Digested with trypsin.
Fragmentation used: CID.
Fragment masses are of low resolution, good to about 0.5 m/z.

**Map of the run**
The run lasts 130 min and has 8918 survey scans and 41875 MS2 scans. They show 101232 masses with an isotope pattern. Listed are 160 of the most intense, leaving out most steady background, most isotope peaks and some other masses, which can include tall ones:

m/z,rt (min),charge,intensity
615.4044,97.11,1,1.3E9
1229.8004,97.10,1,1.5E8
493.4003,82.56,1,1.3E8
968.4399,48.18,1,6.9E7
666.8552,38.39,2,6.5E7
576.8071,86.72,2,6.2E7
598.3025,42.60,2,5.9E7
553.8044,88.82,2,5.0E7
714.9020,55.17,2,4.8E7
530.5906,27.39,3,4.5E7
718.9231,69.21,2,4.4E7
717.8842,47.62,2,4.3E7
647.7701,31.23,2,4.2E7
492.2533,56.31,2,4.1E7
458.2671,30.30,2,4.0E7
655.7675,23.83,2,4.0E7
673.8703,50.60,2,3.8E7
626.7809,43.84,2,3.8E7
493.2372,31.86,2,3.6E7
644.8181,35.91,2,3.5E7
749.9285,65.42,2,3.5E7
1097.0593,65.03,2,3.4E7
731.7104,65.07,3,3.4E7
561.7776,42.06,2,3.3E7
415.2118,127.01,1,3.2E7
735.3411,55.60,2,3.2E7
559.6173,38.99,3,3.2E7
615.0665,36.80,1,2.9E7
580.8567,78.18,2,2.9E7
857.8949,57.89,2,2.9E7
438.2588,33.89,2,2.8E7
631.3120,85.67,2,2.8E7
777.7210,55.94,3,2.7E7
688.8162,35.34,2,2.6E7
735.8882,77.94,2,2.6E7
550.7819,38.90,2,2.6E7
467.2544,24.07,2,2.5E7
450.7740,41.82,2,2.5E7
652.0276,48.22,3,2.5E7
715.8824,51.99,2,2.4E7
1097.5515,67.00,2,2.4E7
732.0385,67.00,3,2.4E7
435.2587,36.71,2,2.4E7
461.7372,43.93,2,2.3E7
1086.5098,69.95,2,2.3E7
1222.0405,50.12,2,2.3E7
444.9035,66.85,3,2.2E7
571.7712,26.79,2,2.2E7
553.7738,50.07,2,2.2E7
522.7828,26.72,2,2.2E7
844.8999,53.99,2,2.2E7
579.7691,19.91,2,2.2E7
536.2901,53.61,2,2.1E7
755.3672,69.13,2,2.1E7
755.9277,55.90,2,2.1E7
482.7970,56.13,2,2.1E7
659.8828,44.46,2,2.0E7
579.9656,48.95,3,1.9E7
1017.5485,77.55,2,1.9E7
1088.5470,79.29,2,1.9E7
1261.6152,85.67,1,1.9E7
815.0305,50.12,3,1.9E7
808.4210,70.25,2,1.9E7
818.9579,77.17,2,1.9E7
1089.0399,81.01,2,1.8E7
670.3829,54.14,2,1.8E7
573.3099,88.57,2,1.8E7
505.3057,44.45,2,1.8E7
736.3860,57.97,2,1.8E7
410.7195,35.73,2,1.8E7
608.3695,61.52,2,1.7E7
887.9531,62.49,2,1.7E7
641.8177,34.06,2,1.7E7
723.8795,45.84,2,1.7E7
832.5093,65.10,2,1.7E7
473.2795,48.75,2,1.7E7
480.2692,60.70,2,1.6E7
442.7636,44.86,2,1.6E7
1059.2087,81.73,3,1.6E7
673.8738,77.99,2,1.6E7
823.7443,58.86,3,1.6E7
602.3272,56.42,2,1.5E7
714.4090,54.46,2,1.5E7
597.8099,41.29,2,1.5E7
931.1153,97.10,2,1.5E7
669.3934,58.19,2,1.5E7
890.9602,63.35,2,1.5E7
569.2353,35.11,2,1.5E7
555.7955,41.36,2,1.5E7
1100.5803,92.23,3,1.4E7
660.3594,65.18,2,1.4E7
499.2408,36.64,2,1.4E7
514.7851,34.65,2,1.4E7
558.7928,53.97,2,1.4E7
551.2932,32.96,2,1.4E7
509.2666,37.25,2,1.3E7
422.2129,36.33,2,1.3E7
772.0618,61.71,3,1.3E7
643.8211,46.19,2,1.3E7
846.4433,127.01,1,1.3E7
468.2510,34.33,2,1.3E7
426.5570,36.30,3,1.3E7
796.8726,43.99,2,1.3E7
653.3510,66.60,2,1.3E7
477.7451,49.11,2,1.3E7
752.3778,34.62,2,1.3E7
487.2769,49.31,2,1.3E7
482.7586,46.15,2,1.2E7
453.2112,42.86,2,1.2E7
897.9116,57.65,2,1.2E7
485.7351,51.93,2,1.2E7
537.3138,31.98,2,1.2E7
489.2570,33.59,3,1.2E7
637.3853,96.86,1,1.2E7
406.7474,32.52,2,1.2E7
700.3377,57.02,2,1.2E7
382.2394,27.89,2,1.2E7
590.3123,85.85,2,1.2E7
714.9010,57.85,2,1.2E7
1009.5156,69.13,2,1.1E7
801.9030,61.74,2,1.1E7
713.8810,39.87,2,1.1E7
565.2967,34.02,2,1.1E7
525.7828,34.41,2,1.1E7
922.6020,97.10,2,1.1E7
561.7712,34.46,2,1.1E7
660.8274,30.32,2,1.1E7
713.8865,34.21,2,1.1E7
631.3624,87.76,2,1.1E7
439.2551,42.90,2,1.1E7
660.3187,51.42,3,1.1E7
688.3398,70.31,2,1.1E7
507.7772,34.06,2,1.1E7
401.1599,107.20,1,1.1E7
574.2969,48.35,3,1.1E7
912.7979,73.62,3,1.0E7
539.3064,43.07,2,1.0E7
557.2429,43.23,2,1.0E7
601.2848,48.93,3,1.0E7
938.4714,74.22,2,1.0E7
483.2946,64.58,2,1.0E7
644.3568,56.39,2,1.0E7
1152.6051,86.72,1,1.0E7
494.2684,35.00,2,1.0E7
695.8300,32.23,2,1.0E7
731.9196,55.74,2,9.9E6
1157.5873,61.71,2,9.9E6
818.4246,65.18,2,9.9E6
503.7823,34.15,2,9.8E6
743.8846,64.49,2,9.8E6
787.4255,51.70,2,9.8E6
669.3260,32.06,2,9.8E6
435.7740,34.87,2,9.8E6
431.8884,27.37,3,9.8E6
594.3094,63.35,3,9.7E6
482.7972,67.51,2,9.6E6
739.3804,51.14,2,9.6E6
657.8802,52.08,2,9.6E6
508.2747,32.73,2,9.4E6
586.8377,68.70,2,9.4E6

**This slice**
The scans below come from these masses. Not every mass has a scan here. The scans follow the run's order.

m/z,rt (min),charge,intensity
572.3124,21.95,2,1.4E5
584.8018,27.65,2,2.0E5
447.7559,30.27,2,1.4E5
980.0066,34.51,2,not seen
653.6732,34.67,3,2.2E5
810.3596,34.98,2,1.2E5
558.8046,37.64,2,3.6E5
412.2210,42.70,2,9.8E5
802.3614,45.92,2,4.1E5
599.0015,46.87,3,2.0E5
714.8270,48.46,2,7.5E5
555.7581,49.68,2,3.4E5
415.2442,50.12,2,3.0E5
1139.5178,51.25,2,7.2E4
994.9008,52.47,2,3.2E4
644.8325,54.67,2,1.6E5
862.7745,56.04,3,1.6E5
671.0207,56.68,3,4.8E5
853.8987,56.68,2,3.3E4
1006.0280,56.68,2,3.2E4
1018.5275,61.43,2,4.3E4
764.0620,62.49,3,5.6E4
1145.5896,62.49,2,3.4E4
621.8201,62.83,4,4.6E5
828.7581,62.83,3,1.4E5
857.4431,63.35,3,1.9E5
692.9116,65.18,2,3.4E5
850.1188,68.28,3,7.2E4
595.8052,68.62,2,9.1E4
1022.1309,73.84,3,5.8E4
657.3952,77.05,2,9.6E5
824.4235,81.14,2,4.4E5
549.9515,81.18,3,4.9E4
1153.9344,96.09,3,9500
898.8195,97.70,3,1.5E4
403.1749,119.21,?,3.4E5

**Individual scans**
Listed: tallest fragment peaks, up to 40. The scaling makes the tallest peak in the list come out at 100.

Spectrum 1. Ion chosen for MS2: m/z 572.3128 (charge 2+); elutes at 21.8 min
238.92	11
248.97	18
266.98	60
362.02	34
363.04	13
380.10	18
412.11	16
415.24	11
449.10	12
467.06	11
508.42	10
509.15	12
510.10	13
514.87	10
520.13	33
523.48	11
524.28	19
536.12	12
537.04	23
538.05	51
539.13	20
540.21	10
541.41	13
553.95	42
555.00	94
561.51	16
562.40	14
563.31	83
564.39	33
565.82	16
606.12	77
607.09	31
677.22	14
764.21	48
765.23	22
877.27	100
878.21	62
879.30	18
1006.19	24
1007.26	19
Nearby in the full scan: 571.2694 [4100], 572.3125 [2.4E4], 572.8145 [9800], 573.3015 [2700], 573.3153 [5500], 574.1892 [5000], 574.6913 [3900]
Peak annotations: [(238.92, "a2"), (248.97, "b2-H2O"), (266.98, "b2"), (362.02, "b3-H2O"), (380.10, "b3"), (538.05, "y4"), (539.13, "y4 13C"), (563.31, "precursor-H2O 2+"), (606.12, "b5"), (607.09, "b5 13C"), (764.21, "y6"), (765.23, "y6 13C"), (877.27, "y7"), (878.21, "y7 13C"), (1006.19, "y8"), (1007.26, "y8 13C")]
Sequence: HELIINNYK, probability 55% or another sequence or form, probability 45%

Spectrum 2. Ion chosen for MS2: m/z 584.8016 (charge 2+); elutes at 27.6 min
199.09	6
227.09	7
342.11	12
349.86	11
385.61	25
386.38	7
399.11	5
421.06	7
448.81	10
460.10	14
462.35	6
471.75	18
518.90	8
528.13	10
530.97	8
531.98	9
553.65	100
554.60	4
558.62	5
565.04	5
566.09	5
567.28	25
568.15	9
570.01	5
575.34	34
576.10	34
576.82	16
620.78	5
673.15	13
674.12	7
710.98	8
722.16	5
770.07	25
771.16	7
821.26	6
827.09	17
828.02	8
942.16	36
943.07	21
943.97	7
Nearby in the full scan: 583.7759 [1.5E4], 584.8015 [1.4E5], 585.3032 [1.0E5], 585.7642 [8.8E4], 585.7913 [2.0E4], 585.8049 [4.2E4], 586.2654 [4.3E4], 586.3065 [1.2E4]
Peak annotations: [(199.09, "a2"), (227.09, "b2"), (342.11, "b3"), (385.61, "y7 2+"), (399.11, "b4"), (471.75, "y9 2+"), (518.90, "y4"), (528.13, "y10 2+"), (565.04, "a6"), (575.34, "precursor-H2O 2+"), (576.10, "y5"), (673.15, "y6"), (674.12, "y6 13C"), (770.07, "y7"), (771.16, "y7 13C"), (827.09, "y8"), (828.02, "y8 13C"), (942.16, "y9"), (943.07, "y9 13C")]
Sequence: ILDGPPGSQER, probability 99%

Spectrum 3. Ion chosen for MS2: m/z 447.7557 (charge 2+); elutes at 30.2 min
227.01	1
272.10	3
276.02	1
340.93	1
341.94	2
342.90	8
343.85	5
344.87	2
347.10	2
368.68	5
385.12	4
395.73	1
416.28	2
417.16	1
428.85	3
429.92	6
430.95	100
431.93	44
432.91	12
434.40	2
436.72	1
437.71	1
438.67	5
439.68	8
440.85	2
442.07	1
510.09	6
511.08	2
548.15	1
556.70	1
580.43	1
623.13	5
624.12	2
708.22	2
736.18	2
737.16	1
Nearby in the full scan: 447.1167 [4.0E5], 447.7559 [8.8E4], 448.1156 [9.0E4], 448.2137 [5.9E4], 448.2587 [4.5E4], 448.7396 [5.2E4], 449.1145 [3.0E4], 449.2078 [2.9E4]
Peak annotations: [(272.10, "b3"), (368.68, "y6 2+"), (385.12, "b4"), (438.67, "precursor-H2O 2+"), (510.09, "y4"), (511.08, "y4 13C"), (623.13, "y5"), (624.12, "y5 13C")]
Sequence: SAILYATR, probability 75% or another sequence or form, probability 25%

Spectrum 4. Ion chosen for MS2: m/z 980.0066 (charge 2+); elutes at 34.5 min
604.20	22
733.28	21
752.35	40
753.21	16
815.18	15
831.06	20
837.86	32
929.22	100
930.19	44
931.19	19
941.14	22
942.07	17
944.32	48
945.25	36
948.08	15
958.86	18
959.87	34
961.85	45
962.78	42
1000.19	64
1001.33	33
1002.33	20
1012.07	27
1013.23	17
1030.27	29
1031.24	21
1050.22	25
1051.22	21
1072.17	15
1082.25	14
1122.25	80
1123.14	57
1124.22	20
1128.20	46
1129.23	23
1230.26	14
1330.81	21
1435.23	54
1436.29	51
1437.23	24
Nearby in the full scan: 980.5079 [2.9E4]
Peak annotations: [(604.20, "y6"), (733.28, "y7"), (831.06, "b8"), (929.22, "y9"), (930.19, "y9 13C"), (941.14, "b10-H2O"), (944.32, "y19 2+"), (1000.19, "y10"), (1001.33, "y10 13C"), (1030.27, "b11"), (1031.24, "b11 13C"), (1128.20, "y12"), (1129.23, "y12 13C")]
Sequence: AQLTSQTTGAAPVEGETVAK, probability 90%

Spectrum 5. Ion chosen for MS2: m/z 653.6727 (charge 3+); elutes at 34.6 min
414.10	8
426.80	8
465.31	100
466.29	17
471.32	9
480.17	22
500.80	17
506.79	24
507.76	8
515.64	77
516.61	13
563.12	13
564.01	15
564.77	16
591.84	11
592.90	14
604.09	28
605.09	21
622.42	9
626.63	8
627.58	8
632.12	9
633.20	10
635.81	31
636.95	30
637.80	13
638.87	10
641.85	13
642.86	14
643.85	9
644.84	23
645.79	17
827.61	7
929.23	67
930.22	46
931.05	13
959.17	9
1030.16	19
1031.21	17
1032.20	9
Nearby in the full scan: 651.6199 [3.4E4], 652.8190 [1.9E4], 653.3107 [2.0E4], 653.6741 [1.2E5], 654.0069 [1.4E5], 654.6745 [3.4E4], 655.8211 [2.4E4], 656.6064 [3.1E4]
Same neutral mass as scan 4, in a different charge state and at about the same time. The peaks in common include that scan's b11, y6 and y9.
Peak annotations: [(414.10, "b4"), (465.31, "y9 2+"), (480.17, "b10 2+"), (500.80, "y10 2+ or b5"), (515.64, "b11 2+"), (564.01, "b12 2+"), (564.77, "y12 2+"), (604.09, "y6"), (929.23, "y9"), (930.22, "y9 13C"), (959.17, "b10"), (1030.16, "b11")]
Sequence: AQLTSQTTGAAPVEGETVAK, probability 90%

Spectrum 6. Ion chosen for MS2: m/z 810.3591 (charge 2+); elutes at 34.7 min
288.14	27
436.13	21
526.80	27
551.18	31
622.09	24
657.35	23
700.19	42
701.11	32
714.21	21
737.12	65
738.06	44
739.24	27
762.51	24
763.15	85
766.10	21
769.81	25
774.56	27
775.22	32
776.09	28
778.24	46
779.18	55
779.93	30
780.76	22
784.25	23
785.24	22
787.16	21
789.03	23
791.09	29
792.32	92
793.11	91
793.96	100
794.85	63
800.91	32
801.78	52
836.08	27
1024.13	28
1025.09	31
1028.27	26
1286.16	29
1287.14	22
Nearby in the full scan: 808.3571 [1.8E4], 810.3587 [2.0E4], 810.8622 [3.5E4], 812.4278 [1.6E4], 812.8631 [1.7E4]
Peak annotations: [(436.13, "y4"), (551.18, "y5"), (622.09, "y6"), (700.19, "y13 2+"), (737.12, "y7"), (766.10, "b7-H2O"), (784.25, "b7"), (800.91, "precursor-H2O 2+"), (836.08, "y8"), (1024.13, "y10"), (1286.16, "y12"), (1287.14, "y12 13C")]
Sequence: GYIDM(ox)STVDADTSTK, probability 99%

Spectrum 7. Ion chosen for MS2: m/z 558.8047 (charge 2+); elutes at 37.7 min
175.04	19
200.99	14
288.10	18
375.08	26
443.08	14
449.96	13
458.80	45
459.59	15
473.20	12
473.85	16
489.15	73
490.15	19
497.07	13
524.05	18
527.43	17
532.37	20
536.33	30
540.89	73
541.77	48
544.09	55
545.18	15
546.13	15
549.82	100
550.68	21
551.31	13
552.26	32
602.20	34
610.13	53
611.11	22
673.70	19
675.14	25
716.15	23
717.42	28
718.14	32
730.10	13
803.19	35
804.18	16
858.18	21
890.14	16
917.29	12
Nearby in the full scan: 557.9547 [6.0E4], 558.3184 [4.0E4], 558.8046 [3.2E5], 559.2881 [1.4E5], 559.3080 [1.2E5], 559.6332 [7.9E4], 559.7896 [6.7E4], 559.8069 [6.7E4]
Peak annotations: [(175.04, "y1"), (200.99, "b2"), (288.10, "y2"), (375.08, "y3"), (458.80, "y8 2+"), (489.15, "y4"), (490.15, "y4 13C"), (497.07, "b5-H2O"), (549.82, "precursor-H2O 2+"), (602.20, "y5"), (610.13, "b6-H2O"), (611.11, "b6-H2O 13C"), (716.15, "y6"), (803.19, "y7"), (804.18, "y7 13C")]
Sequence: EALSNINSLR, probability 99%

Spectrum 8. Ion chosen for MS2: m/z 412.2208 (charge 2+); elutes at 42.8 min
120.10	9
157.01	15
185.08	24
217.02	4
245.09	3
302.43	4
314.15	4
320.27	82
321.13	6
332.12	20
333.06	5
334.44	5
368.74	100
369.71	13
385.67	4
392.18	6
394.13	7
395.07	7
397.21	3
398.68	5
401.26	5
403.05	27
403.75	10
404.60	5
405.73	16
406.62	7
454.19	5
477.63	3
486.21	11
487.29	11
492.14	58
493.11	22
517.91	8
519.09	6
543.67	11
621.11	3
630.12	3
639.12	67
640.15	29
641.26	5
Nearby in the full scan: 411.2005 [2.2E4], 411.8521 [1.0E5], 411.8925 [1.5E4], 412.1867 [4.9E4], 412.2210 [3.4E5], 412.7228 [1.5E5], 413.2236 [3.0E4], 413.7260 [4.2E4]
Peak annotations: [(120.10, "F immonium"), (157.01, "a2"), (185.08, "b2"), (314.15, "b3-H2O"), (320.27, "y5 2+"), (332.12, "b3"), (368.74, "y6 2+"), (403.05, "precursor-H2O 2+"), (492.14, "y4"), (493.11, "y4 13C"), (639.12, "y5"), (640.15, "y5 13C")]
Sequence: SPFPFTK, probability 75% or another sequence or form, probability 25%

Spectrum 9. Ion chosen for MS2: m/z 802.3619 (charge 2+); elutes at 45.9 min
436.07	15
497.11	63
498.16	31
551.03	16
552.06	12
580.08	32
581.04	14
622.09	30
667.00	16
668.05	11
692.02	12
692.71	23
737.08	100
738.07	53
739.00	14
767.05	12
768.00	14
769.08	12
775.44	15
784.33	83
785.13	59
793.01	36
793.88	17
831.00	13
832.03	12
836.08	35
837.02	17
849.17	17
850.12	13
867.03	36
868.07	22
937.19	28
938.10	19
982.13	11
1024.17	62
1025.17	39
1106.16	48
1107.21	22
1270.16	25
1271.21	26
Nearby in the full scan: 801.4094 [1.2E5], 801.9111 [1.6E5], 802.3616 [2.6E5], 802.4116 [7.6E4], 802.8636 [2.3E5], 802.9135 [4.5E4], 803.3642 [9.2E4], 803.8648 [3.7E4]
Compared with scan 6, this peptide measures about 15.99 Da lighter. The peaks in common include that scan's y4, y5, y6, y7, y8 and y10. Moved by the same mass, divided by the ion's charge: that scan's b7 to 768.00, y12 to 1270.16, y13 2+ to 692.02.
Peak annotations: [(436.07, "y4"), (551.03, "y5"), (580.08, "b5"), (581.04, "b5 13C"), (622.09, "y6"), (667.00, "b6"), (692.02, "y13 2+"), (737.08, "y7"), (738.07, "y7 13C"), (768.00, "b7"), (793.01, "precursor-H2O 2+"), (836.08, "y8"), (837.02, "y8 13C"), (849.17, "b8-H2O"), (867.03, "b8"), (868.07, "b8 13C"), (937.19, "y9"), (938.10, "y9 13C"), (982.13, "b9"), (1024.17, "y10"), (1025.17, "y10 13C"), (1270.16, "y12"), (1271.21, "y12 13C")]
Sequence: GYIDMSTVDADTSTK, probability 99%

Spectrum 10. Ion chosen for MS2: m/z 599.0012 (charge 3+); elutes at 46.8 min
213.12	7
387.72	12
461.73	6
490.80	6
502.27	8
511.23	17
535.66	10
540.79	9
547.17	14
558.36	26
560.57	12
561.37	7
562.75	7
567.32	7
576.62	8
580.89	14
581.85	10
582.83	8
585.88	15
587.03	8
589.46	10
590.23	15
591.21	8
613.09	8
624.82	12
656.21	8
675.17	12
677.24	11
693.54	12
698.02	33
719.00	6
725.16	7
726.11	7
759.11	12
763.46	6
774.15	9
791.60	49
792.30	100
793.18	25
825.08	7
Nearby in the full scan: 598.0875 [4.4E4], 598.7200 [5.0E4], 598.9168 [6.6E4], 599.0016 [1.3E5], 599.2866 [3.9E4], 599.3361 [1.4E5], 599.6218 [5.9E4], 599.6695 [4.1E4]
Peak annotations: [(213.12, "b2"), (387.72, "y7 2+"), (461.73, "b10 2+"), (502.27, "b11-H2O 2+"), (511.23, "b11 2+"), (547.17, "y5"), (560.57, "b12 2+"), (624.82, "b13 2+"), (675.17, "y6"), (719.00, "b15 2+"), (763.46, "y15 2+"), (774.15, "y7"), (792.30, "y16 2+"), (825.08, "b17 2+")]
Sequence: LVGGGLHNSSVVQGMVLK, probability 99%

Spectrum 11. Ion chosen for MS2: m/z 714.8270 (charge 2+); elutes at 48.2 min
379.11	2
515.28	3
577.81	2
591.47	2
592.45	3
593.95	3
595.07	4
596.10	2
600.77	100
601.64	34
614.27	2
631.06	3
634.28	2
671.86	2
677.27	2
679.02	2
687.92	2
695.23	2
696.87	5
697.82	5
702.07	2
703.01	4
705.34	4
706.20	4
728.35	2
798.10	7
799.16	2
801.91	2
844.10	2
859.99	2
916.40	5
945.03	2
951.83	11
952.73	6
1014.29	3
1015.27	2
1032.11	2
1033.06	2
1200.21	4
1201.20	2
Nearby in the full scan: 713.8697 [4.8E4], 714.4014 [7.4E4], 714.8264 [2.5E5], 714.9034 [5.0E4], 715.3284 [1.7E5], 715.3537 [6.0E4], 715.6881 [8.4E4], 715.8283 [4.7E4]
Peak annotations: [(593.95, "y5"), (600.77, "y11 2+"), (631.06, "b6"), (687.92, "b7"), (798.10, "y7"), (799.16, "y7 13C"), (945.03, "y8"), (1014.29, "y9-H2O"), (1032.11, "y9"), (1200.21, "y11"), (1201.20, "y11 13C")]
Sequence: EVPASFGFDTAC(cam)K, probability 99%

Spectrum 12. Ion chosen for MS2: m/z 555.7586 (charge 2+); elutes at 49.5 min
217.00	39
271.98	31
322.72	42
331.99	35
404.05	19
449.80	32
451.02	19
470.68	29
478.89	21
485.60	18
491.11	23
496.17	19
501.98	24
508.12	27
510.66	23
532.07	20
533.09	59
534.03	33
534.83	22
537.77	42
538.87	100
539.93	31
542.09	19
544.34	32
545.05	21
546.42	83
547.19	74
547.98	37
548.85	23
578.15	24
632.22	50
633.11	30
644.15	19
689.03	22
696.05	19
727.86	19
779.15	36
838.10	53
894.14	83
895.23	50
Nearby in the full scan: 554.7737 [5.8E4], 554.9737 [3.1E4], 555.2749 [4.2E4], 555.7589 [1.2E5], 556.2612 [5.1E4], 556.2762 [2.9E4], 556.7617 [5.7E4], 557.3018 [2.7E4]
Peak annotations: [(217.00, "b2"), (331.99, "b3"), (404.05, "y3"), (496.17, "y8-H2O 2+"), (533.09, "y4"), (546.42, "precursor-H2O 2+"), (578.15, "b5"), (632.22, "y5"), (779.15, "y6"), (894.14, "y7"), (895.23, "y7 13C")]
Sequence: TDDFVEWAK, probability 99%

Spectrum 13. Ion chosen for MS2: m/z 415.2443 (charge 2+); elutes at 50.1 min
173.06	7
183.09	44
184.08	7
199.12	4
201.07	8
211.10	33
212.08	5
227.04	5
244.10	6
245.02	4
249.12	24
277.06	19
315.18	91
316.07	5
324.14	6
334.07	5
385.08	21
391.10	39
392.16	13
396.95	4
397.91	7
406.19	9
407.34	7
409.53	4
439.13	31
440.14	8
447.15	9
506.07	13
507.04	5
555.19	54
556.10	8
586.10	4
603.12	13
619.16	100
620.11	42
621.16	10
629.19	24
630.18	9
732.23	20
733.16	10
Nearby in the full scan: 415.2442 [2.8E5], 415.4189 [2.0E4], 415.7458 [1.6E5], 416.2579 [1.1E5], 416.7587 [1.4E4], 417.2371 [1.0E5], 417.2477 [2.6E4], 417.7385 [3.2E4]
Peak annotations: [(183.09, "a2"), (211.10, "b2"), (227.04, "y2-NH3"), (244.10, "y2"), (324.14, "b3"), (391.10, "y3"), (392.16, "y3 13C"), (406.19, "precursor-H2O 2+"), (439.13, "b4"), (440.14, "b4 13C"), (506.07, "y4"), (507.04, "y4 13C"), (586.10, "b5"), (619.16, "y5"), (620.11, "y5 13C"), (732.23, "y6"), (733.16, "y6 13C")]
Sequence: PLIDFPK, probability 99%

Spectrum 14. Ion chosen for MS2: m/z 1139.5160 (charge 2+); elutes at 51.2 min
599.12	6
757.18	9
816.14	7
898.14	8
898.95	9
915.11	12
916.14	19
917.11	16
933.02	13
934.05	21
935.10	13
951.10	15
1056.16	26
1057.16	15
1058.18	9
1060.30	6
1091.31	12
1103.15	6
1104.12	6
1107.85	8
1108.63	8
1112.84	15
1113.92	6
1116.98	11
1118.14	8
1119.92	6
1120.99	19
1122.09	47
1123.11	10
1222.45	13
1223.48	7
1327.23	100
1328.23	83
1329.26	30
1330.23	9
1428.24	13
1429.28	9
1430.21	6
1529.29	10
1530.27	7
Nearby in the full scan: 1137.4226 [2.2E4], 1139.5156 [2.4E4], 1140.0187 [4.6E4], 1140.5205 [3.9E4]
Peak annotations: [(599.12, "y5"), (757.18, "y7"), (816.14, "y16 2+"), (933.02, "b9-H2O"), (934.05, "b9-NH3"), (935.10, "b9-NH3 13C"), (951.10, "b9"), (1056.16, "y10"), (1057.16, "y10 13C"), (1060.30, "y20 2+"), (1222.45, "b12"), (1223.48, "b12 13C"), (1327.23, "y13"), (1328.23, "y13 13C"), (1428.24, "y14"), (1429.28, "y14 13C"), (1529.29, "y15"), (1530.27, "y15 13C")]
Sequence: SAFNNNTTTPSSPSDSAFFGTK, probability 90%

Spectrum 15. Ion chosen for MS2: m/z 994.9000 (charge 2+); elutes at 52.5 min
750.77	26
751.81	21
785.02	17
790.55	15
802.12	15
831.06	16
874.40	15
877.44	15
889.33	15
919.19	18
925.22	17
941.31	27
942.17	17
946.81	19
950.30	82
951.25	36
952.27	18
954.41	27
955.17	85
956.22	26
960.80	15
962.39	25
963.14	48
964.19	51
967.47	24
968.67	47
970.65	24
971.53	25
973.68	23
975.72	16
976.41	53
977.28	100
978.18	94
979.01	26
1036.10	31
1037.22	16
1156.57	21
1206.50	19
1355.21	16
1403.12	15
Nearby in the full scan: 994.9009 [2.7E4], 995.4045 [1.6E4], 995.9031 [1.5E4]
Peak annotations: [(802.12, "b8"), (925.22, "y8")]
Sequence: GSAANWSQFDTDTQM(ox)NEA, probability 60% or another sequence or form, probability 40%

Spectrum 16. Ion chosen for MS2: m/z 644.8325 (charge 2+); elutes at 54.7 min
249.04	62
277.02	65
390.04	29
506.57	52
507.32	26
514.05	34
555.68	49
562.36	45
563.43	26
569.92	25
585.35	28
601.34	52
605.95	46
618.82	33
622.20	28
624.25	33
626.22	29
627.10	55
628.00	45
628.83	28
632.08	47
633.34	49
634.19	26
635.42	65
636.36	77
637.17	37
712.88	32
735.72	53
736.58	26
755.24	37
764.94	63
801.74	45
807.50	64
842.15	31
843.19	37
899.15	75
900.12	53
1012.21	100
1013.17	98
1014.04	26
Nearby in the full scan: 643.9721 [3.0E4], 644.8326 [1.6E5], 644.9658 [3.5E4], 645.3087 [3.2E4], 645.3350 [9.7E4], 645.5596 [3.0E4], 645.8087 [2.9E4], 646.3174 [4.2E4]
Peak annotations: [(249.04, "a2"), (277.02, "b2"), (390.04, "b3"), (506.57, "y9 2+"), (514.05, "y4"), (585.35, "y5"), (635.42, "precursor-H2O 2+"), (712.88, "y6"), (842.15, "y7"), (899.15, "y8"), (900.12, "y8 13C"), (1012.21, "y9")]
Sequence: YLLGEQAYFGK, probability 99%

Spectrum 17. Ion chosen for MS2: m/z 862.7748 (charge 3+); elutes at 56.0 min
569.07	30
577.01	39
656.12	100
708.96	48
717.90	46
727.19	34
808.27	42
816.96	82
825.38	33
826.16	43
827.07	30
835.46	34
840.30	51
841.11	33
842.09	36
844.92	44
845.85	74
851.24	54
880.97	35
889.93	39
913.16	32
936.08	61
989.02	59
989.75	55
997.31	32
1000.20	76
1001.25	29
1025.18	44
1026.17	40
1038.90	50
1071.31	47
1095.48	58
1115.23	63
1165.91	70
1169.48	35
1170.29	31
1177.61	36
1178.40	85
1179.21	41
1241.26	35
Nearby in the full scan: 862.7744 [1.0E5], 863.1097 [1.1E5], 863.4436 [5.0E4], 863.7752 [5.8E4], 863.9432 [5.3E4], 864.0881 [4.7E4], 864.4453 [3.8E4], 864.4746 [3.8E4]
Peak annotations: [(569.07, "b5-H2O"), (717.90, "b14 2+"), (808.27, "y7"), (826.16, "b16 2+"), (889.93, "b18 2+"), (936.08, "y9"), (997.31, "b20 2+"), (1000.20, "y20 2+"), (1071.31, "b21 2+"), (1115.23, "y22 2+")]
Sequence: DKITELGTPAPVLVSEGANTM(ox)DVGR, probability 90%

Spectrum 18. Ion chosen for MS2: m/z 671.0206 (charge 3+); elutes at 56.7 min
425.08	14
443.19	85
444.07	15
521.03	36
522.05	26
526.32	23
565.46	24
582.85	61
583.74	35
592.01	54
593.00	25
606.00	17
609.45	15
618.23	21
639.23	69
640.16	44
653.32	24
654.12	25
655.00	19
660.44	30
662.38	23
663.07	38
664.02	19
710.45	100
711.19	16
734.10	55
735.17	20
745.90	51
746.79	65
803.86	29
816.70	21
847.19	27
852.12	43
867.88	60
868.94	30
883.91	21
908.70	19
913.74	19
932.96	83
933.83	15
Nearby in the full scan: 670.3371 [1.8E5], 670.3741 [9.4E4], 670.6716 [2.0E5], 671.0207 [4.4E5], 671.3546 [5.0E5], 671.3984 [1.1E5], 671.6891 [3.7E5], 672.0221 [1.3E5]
Peak annotations: [(521.03, "y4"), (526.32, "b10 2+"), (582.85, "b11 2+"), (592.01, "y5"), (593.00, "y5 13C"), (639.23, "b12 2+"), (663.07, "y6"), (664.02, "y6 13C"), (710.45, "b14 2+"), (734.10, "y7"), (745.90, "b15 2+"), (847.19, "y8"), (913.74, "y17 2+"), (932.96, "b18 2+")]
Sequence: AIASIC(cam)HGQLILAAADC(cam)VK, probability 99%

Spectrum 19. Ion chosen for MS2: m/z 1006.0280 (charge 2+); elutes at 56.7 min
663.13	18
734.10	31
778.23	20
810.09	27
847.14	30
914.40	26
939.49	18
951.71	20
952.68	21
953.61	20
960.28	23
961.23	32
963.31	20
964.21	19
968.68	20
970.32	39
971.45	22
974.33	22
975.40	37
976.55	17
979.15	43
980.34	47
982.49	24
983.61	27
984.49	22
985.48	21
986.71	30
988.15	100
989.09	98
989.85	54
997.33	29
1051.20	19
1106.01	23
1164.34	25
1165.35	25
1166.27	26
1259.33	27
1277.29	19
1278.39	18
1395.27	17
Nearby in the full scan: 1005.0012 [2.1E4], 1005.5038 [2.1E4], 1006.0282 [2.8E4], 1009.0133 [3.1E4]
The same neutral mass as scan 18, in a different charge state and at about the same time. Shared peaks include scan 18's y6, y7 and y8.
Peak annotations: [(663.13, "y6"), (734.10, "y7"), (778.23, "y14 2+"), (810.09, "b8"), (847.14, "y8"), (960.28, "y9"), (970.32, "y18 2+"), (1051.20, "b10"), (1164.34, "b11")]
Sequence: AIASIC(cam)HGQLILAAADC(cam)VK, probability 99%

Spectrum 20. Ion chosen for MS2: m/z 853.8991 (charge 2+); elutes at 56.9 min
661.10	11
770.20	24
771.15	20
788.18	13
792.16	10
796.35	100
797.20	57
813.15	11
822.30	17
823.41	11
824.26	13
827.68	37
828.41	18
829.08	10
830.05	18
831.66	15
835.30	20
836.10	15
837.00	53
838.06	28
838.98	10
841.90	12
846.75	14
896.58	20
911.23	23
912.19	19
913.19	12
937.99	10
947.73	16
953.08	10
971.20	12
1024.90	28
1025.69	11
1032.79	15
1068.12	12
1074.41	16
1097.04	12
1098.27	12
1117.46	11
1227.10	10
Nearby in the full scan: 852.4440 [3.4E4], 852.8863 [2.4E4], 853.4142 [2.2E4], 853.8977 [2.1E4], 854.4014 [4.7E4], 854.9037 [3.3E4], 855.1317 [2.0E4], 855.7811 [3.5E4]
Peak annotations: none
Sequence: unidentified

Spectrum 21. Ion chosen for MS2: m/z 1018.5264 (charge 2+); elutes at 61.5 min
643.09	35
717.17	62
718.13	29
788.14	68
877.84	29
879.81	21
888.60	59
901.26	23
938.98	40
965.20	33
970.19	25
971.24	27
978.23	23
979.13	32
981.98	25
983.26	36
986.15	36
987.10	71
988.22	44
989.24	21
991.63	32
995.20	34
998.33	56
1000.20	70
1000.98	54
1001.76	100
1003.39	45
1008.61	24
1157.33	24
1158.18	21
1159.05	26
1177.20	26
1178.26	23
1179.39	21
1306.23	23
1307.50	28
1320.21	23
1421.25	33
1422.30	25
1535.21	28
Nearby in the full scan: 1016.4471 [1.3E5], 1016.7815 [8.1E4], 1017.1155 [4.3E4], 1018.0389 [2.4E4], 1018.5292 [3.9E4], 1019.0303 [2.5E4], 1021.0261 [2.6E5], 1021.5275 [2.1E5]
Peak annotations: [(717.17, "y7"), (718.13, "y7 13C"), (788.14, "y8"), (888.60, "y17 2+"), (901.26, "y9"), (1003.39, "b9-H2O"), (1306.23, "y12"), (1421.25, "y13"), (1422.30, "y13 13C")]
Sequence: IM(ox)AGLLDQYNLAGNSQALK, probability 90%

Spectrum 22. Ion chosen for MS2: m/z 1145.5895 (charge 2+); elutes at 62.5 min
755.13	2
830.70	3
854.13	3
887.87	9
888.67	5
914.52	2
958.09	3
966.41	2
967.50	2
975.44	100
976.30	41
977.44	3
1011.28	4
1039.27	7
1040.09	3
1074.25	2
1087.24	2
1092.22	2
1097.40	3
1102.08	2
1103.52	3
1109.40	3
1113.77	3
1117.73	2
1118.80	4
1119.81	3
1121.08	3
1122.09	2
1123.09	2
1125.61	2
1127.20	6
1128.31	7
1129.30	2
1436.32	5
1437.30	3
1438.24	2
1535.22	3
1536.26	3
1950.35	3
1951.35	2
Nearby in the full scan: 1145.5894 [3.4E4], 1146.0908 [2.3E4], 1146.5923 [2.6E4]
Peak annotations: [(755.13, "b8"), (854.13, "b9"), (958.09, "y9"), (975.44, "y18 2+"), (1039.27, "y20 2+"), (1074.25, "b11"), (1087.24, "y10"), (1436.32, "y13"), (1437.30, "y13 13C")]
Sequence: LVGAPPGYVGYEEGGQLTEVVR, probability 90%

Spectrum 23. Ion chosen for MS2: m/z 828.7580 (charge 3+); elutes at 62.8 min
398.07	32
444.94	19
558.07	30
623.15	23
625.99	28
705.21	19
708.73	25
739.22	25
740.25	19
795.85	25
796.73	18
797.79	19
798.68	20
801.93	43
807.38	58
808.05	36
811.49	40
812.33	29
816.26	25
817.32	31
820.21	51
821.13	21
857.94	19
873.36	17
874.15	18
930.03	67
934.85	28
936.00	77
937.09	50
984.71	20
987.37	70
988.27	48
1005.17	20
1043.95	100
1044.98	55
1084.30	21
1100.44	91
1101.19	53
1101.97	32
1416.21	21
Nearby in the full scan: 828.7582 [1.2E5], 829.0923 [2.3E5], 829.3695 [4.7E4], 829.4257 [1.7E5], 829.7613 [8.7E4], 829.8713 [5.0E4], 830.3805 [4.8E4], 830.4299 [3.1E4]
Peak annotations: [(398.07, "b3"), (625.99, "b5"), (708.73, "y12 2+"), (739.22, "b6"), (873.36, "y15 2+"), (930.03, "y16 2+"), (934.85, "b15 2+"), (984.71, "b16 2+"), (987.37, "y17 2+"), (1005.17, "y9"), (1043.95, "y18 2+"), (1100.44, "y19 2+")]
Sequence: M(ox)HLIDISNKPQWFLEVSPEGK, probability 90%

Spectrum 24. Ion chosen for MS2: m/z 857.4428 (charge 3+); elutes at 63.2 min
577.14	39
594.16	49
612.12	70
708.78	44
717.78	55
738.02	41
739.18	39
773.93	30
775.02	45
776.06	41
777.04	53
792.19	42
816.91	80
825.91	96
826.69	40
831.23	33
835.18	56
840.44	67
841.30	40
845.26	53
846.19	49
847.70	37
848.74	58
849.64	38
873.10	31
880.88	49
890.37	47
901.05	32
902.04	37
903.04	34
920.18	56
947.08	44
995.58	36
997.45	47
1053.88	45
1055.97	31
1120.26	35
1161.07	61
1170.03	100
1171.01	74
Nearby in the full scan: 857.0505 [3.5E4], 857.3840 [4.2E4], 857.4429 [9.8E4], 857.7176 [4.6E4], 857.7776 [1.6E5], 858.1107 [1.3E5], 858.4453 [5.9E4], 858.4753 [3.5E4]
Against scan 17, this peptide measures about 16.00 Da lighter. Shared peaks include scan 17's b14 2+, b16 2+, b18 2+ and b20 2+. Shifted by that mass: that scan's y7 to 792.19.
Peak annotations: [(577.14, "y5"), (612.12, "b12 2+"), (717.78, "b14 2+"), (792.19, "y7"), (825.91, "b16 2+"), (890.37, "b18 2+"), (947.08, "b19 2+"), (997.45, "b20 2+"), (1170.03, "b23 2+")]
Sequence: DKITELGTPAPVLVSEGANTMDVGR, probability 90%

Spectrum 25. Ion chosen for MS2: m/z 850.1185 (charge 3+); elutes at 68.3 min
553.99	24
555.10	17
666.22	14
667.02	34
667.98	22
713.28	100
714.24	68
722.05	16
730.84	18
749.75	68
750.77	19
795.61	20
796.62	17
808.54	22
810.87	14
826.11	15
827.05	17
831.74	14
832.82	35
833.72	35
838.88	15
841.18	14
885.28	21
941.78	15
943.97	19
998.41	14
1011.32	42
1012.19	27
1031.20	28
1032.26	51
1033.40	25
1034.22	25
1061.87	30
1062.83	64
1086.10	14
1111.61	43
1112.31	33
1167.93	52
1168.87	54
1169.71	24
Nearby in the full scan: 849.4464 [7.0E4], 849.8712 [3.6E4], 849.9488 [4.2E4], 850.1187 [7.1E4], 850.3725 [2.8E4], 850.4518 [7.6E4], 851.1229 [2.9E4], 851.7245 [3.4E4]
Peak annotations: [(666.22, "y6"), (998.41, "b20 2+"), (1011.32, "y20 2+"), (1061.87, "y21 2+"), (1111.61, "y22 2+"), (1167.93, "y23 2+")]
Sequence: NVLVTGGAGYIGSHTTLQLLEGGYK, probability 90%

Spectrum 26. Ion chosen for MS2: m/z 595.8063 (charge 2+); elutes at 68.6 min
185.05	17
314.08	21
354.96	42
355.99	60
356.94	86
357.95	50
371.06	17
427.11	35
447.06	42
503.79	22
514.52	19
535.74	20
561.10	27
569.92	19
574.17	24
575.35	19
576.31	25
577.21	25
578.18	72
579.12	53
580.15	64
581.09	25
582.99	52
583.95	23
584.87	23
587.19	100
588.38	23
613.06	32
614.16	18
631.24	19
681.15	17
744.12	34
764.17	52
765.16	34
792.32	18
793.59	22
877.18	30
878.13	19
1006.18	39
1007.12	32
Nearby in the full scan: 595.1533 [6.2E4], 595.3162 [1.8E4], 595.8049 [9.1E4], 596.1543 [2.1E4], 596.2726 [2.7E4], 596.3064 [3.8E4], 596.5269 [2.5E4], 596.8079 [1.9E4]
Peak annotations: [(185.05, "b2"), (314.08, "b3"), (427.11, "b4"), (447.06, "y3"), (503.79, "y7 2+"), (561.10, "y4-NH3"), (578.18, "y4"), (613.06, "b5"), (744.12, "b6"), (764.17, "y5"), (877.18, "y6"), (878.13, "y6 13C"), (1006.18, "y7"), (1007.12, "y7 13C")]
Sequence: AIELWMWNK, probability 99%

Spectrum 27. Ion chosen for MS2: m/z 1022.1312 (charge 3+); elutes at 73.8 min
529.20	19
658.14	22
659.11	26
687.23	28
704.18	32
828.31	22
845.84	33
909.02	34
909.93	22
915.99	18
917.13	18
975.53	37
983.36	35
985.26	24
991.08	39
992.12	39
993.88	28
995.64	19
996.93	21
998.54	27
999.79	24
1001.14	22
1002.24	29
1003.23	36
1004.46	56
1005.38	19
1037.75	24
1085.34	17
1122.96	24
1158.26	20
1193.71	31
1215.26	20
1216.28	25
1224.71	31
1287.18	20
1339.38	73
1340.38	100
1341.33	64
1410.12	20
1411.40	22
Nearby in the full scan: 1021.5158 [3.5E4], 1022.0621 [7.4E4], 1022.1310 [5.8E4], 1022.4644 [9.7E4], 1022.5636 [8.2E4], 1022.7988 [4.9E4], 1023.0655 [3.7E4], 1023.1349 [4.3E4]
Peak annotations: [(915.99, "y27 3+"), (993.88, "b19 2+"), (1037.75, "b20 2+"), (1122.96, "b22 2+"), (1158.26, "b23 2+ or y24-H2O 2+"), (1193.71, "b24 2+")]
Sequence: DGFWEPHQEASSGSGFGPLSGLAADASVC(cam)K, probability 60% or another sequence or form, probability 40%

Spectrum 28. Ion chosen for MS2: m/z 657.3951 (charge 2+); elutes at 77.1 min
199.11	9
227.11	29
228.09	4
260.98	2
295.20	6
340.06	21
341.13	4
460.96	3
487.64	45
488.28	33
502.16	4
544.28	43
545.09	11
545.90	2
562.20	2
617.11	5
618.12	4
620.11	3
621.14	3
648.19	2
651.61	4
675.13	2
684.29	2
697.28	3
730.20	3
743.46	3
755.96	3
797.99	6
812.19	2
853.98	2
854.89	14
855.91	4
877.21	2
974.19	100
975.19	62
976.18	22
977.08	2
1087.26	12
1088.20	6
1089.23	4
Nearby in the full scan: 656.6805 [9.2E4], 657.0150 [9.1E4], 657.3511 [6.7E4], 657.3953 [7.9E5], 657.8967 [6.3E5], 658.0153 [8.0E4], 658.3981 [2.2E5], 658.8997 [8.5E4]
Peak annotations: [(199.11, "a2"), (227.11, "b2"), (340.06, "b3"), (487.64, "y8 2+"), (502.16, "y4"), (544.28, "y9 2+"), (617.11, "y5"), (648.19, "precursor-H2O 2+"), (697.28, "b6"), (730.20, "y6"), (812.19, "b7"), (877.21, "y7"), (974.19, "y8"), (975.19, "y8 13C"), (1087.26, "y9"), (1088.20, "y9 13C")]
Sequence: LIIPFLDNQLK, probability 99%

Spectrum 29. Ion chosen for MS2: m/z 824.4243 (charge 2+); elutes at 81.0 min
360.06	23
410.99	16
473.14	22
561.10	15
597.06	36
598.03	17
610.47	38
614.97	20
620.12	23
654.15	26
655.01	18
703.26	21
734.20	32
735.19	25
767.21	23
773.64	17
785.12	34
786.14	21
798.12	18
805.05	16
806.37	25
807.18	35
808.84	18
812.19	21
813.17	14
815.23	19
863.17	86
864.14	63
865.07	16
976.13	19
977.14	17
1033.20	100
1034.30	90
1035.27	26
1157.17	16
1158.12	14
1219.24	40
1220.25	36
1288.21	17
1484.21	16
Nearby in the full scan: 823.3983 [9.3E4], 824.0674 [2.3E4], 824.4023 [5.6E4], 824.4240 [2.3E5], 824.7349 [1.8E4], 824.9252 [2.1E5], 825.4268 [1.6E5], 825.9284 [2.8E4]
Peak annotations: [(360.06, "y3"), (410.99, "b4-H2O"), (473.14, "y4"), (597.06, "b5-H2O"), (598.03, "b5-H2O 13C"), (610.47, "y10 2+"), (614.97, "b5"), (620.12, "y5"), (654.15, "b6-H2O"), (703.26, "y12 2+"), (734.20, "y6"), (767.21, "b7-H2O"), (785.12, "b7"), (786.14, "b7 13C"), (815.23, "precursor-H2O 2+"), (863.17, "y7"), (976.13, "y8"), (1033.20, "y9"), (1157.17, "b10-H2O"), (1158.12, "b10-H2O 13C"), (1219.24, "y10"), (1220.25, "y10 13C"), (1288.21, "b11")]
Sequence: ELGEWGIENFLNVK, probability 99%

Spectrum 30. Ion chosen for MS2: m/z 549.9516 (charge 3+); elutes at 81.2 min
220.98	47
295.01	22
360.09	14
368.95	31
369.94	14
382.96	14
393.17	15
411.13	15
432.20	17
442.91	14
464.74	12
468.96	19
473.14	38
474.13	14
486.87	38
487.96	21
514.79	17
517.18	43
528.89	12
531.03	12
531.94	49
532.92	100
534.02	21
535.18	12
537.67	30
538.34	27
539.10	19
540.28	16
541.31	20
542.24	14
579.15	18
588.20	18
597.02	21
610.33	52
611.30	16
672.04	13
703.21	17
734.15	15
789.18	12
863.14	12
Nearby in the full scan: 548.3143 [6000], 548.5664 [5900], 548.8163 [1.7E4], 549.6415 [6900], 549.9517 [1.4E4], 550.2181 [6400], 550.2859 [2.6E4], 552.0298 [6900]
The same neutral mass as scan 29, at another charge and at about the same time. Shared peaks include that scan's y3, y4 and y10 2+.
Peak annotations: [(360.09, "y3"), (393.17, "b7 2+"), (411.13, "b4-H2O"), (432.20, "y7 2+"), (473.14, "y4"), (474.13, "y4 13C"), (514.79, "b9 2+"), (517.18, "y9 2+"), (588.20, "b10 2+"), (610.33, "y10 2+")]
Sequence: ELGEWGIENFLNVK, probability 99%

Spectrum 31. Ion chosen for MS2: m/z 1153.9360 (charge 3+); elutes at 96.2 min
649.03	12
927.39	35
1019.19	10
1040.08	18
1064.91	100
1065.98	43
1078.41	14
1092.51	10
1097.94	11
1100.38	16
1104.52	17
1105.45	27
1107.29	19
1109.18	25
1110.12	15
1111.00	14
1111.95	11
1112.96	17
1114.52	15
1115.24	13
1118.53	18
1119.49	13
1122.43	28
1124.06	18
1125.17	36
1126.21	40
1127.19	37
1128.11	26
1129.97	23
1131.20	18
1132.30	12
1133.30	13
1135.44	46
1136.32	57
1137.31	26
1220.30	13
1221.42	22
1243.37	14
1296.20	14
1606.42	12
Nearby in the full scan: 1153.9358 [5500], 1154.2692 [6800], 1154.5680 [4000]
Peak annotations: none
Sequence: none found

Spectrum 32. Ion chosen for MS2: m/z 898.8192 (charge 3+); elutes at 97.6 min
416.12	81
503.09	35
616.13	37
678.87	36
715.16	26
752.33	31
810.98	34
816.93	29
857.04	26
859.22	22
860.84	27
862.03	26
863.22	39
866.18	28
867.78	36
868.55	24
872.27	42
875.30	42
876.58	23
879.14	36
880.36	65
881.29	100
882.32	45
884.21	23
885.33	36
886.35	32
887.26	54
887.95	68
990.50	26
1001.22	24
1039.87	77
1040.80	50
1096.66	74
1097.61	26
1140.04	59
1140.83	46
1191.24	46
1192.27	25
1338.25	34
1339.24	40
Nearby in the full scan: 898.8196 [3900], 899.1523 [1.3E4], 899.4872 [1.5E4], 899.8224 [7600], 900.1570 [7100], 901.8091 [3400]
Peak annotations: [(416.12, "y4"), (503.09, "y5"), (616.13, "b6 or y6"), (678.87, "y14 2+"), (715.16, "y7"), (752.33, "y15 2+"), (885.33, "y9"), (990.50, "b19 2+"), (1039.87, "y20 2+ or b20 2+"), (1096.66, "b21 2+"), (1140.04, "b22 2+"), (1191.24, "b11"), (1192.27, "b11 13C")]
Sequence: FVPGQSNNAYIFPGFGLGLVLSGAIR, probability 90%

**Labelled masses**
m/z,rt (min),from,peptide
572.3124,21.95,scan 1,HELIINNYK (uncertain)
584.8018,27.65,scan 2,ILDGPPGSQER
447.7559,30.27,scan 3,SAILYATR (uncertain)
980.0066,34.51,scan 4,AQLTSQTTGAAPVEGETVAK
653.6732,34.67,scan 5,AQLTSQTTGAAPVEGETVAK
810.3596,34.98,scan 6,GYIDM(ox)STVDADTSTK
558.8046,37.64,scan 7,EALSNINSLR
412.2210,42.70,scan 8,SPFPFTK (uncertain)
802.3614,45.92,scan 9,GYIDMSTVDADTSTK
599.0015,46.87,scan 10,LVGGGLHNSSVVQGMVLK
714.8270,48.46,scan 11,EVPASFGFDTAC(cam)K
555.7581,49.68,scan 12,TDDFVEWAK
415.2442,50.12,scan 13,PLIDFPK
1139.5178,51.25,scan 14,SAFNNNTTTPSSPSDSAFFGTK
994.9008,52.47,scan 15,GSAANWSQFDTDTQM(ox)NEA (uncertain)
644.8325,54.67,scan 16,YLLGEQAYFGK
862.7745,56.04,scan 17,DKITELGTPAPVLVSEGANTM(ox)DVGR
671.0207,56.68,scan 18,AIASIC(cam)HGQLILAAADC(cam)VK
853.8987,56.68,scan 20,no label
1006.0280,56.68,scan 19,AIASIC(cam)HGQLILAAADC(cam)VK
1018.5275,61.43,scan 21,IM(ox)AGLLDQYNLAGNSQALK
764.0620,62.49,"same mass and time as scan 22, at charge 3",LVGAPPGYVGYEEGGQLTEVVR
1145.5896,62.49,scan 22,LVGAPPGYVGYEEGGQLTEVVR
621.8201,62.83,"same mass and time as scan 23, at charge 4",M(ox)HLIDISNKPQWFLEVSPEGK
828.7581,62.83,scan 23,M(ox)HLIDISNKPQWFLEVSPEGK
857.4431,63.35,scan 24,DKITELGTPAPVLVSEGANTMDVGR
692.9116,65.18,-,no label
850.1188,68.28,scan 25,NVLVTGGAGYIGSHTTLQLLEGGYK
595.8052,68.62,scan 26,AIELWMWNK
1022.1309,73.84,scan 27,DGFWEPHQEASSGSGFGPLSGLAADASVC(cam)K (uncertain)
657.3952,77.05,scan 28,LIIPFLDNQLK
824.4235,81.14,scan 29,ELGEWGIENFLNVK
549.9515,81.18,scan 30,ELGEWGIENFLNVK
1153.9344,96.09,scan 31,no label
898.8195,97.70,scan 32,FVPGQSNNAYIFPGFGLGLVLSGAIR
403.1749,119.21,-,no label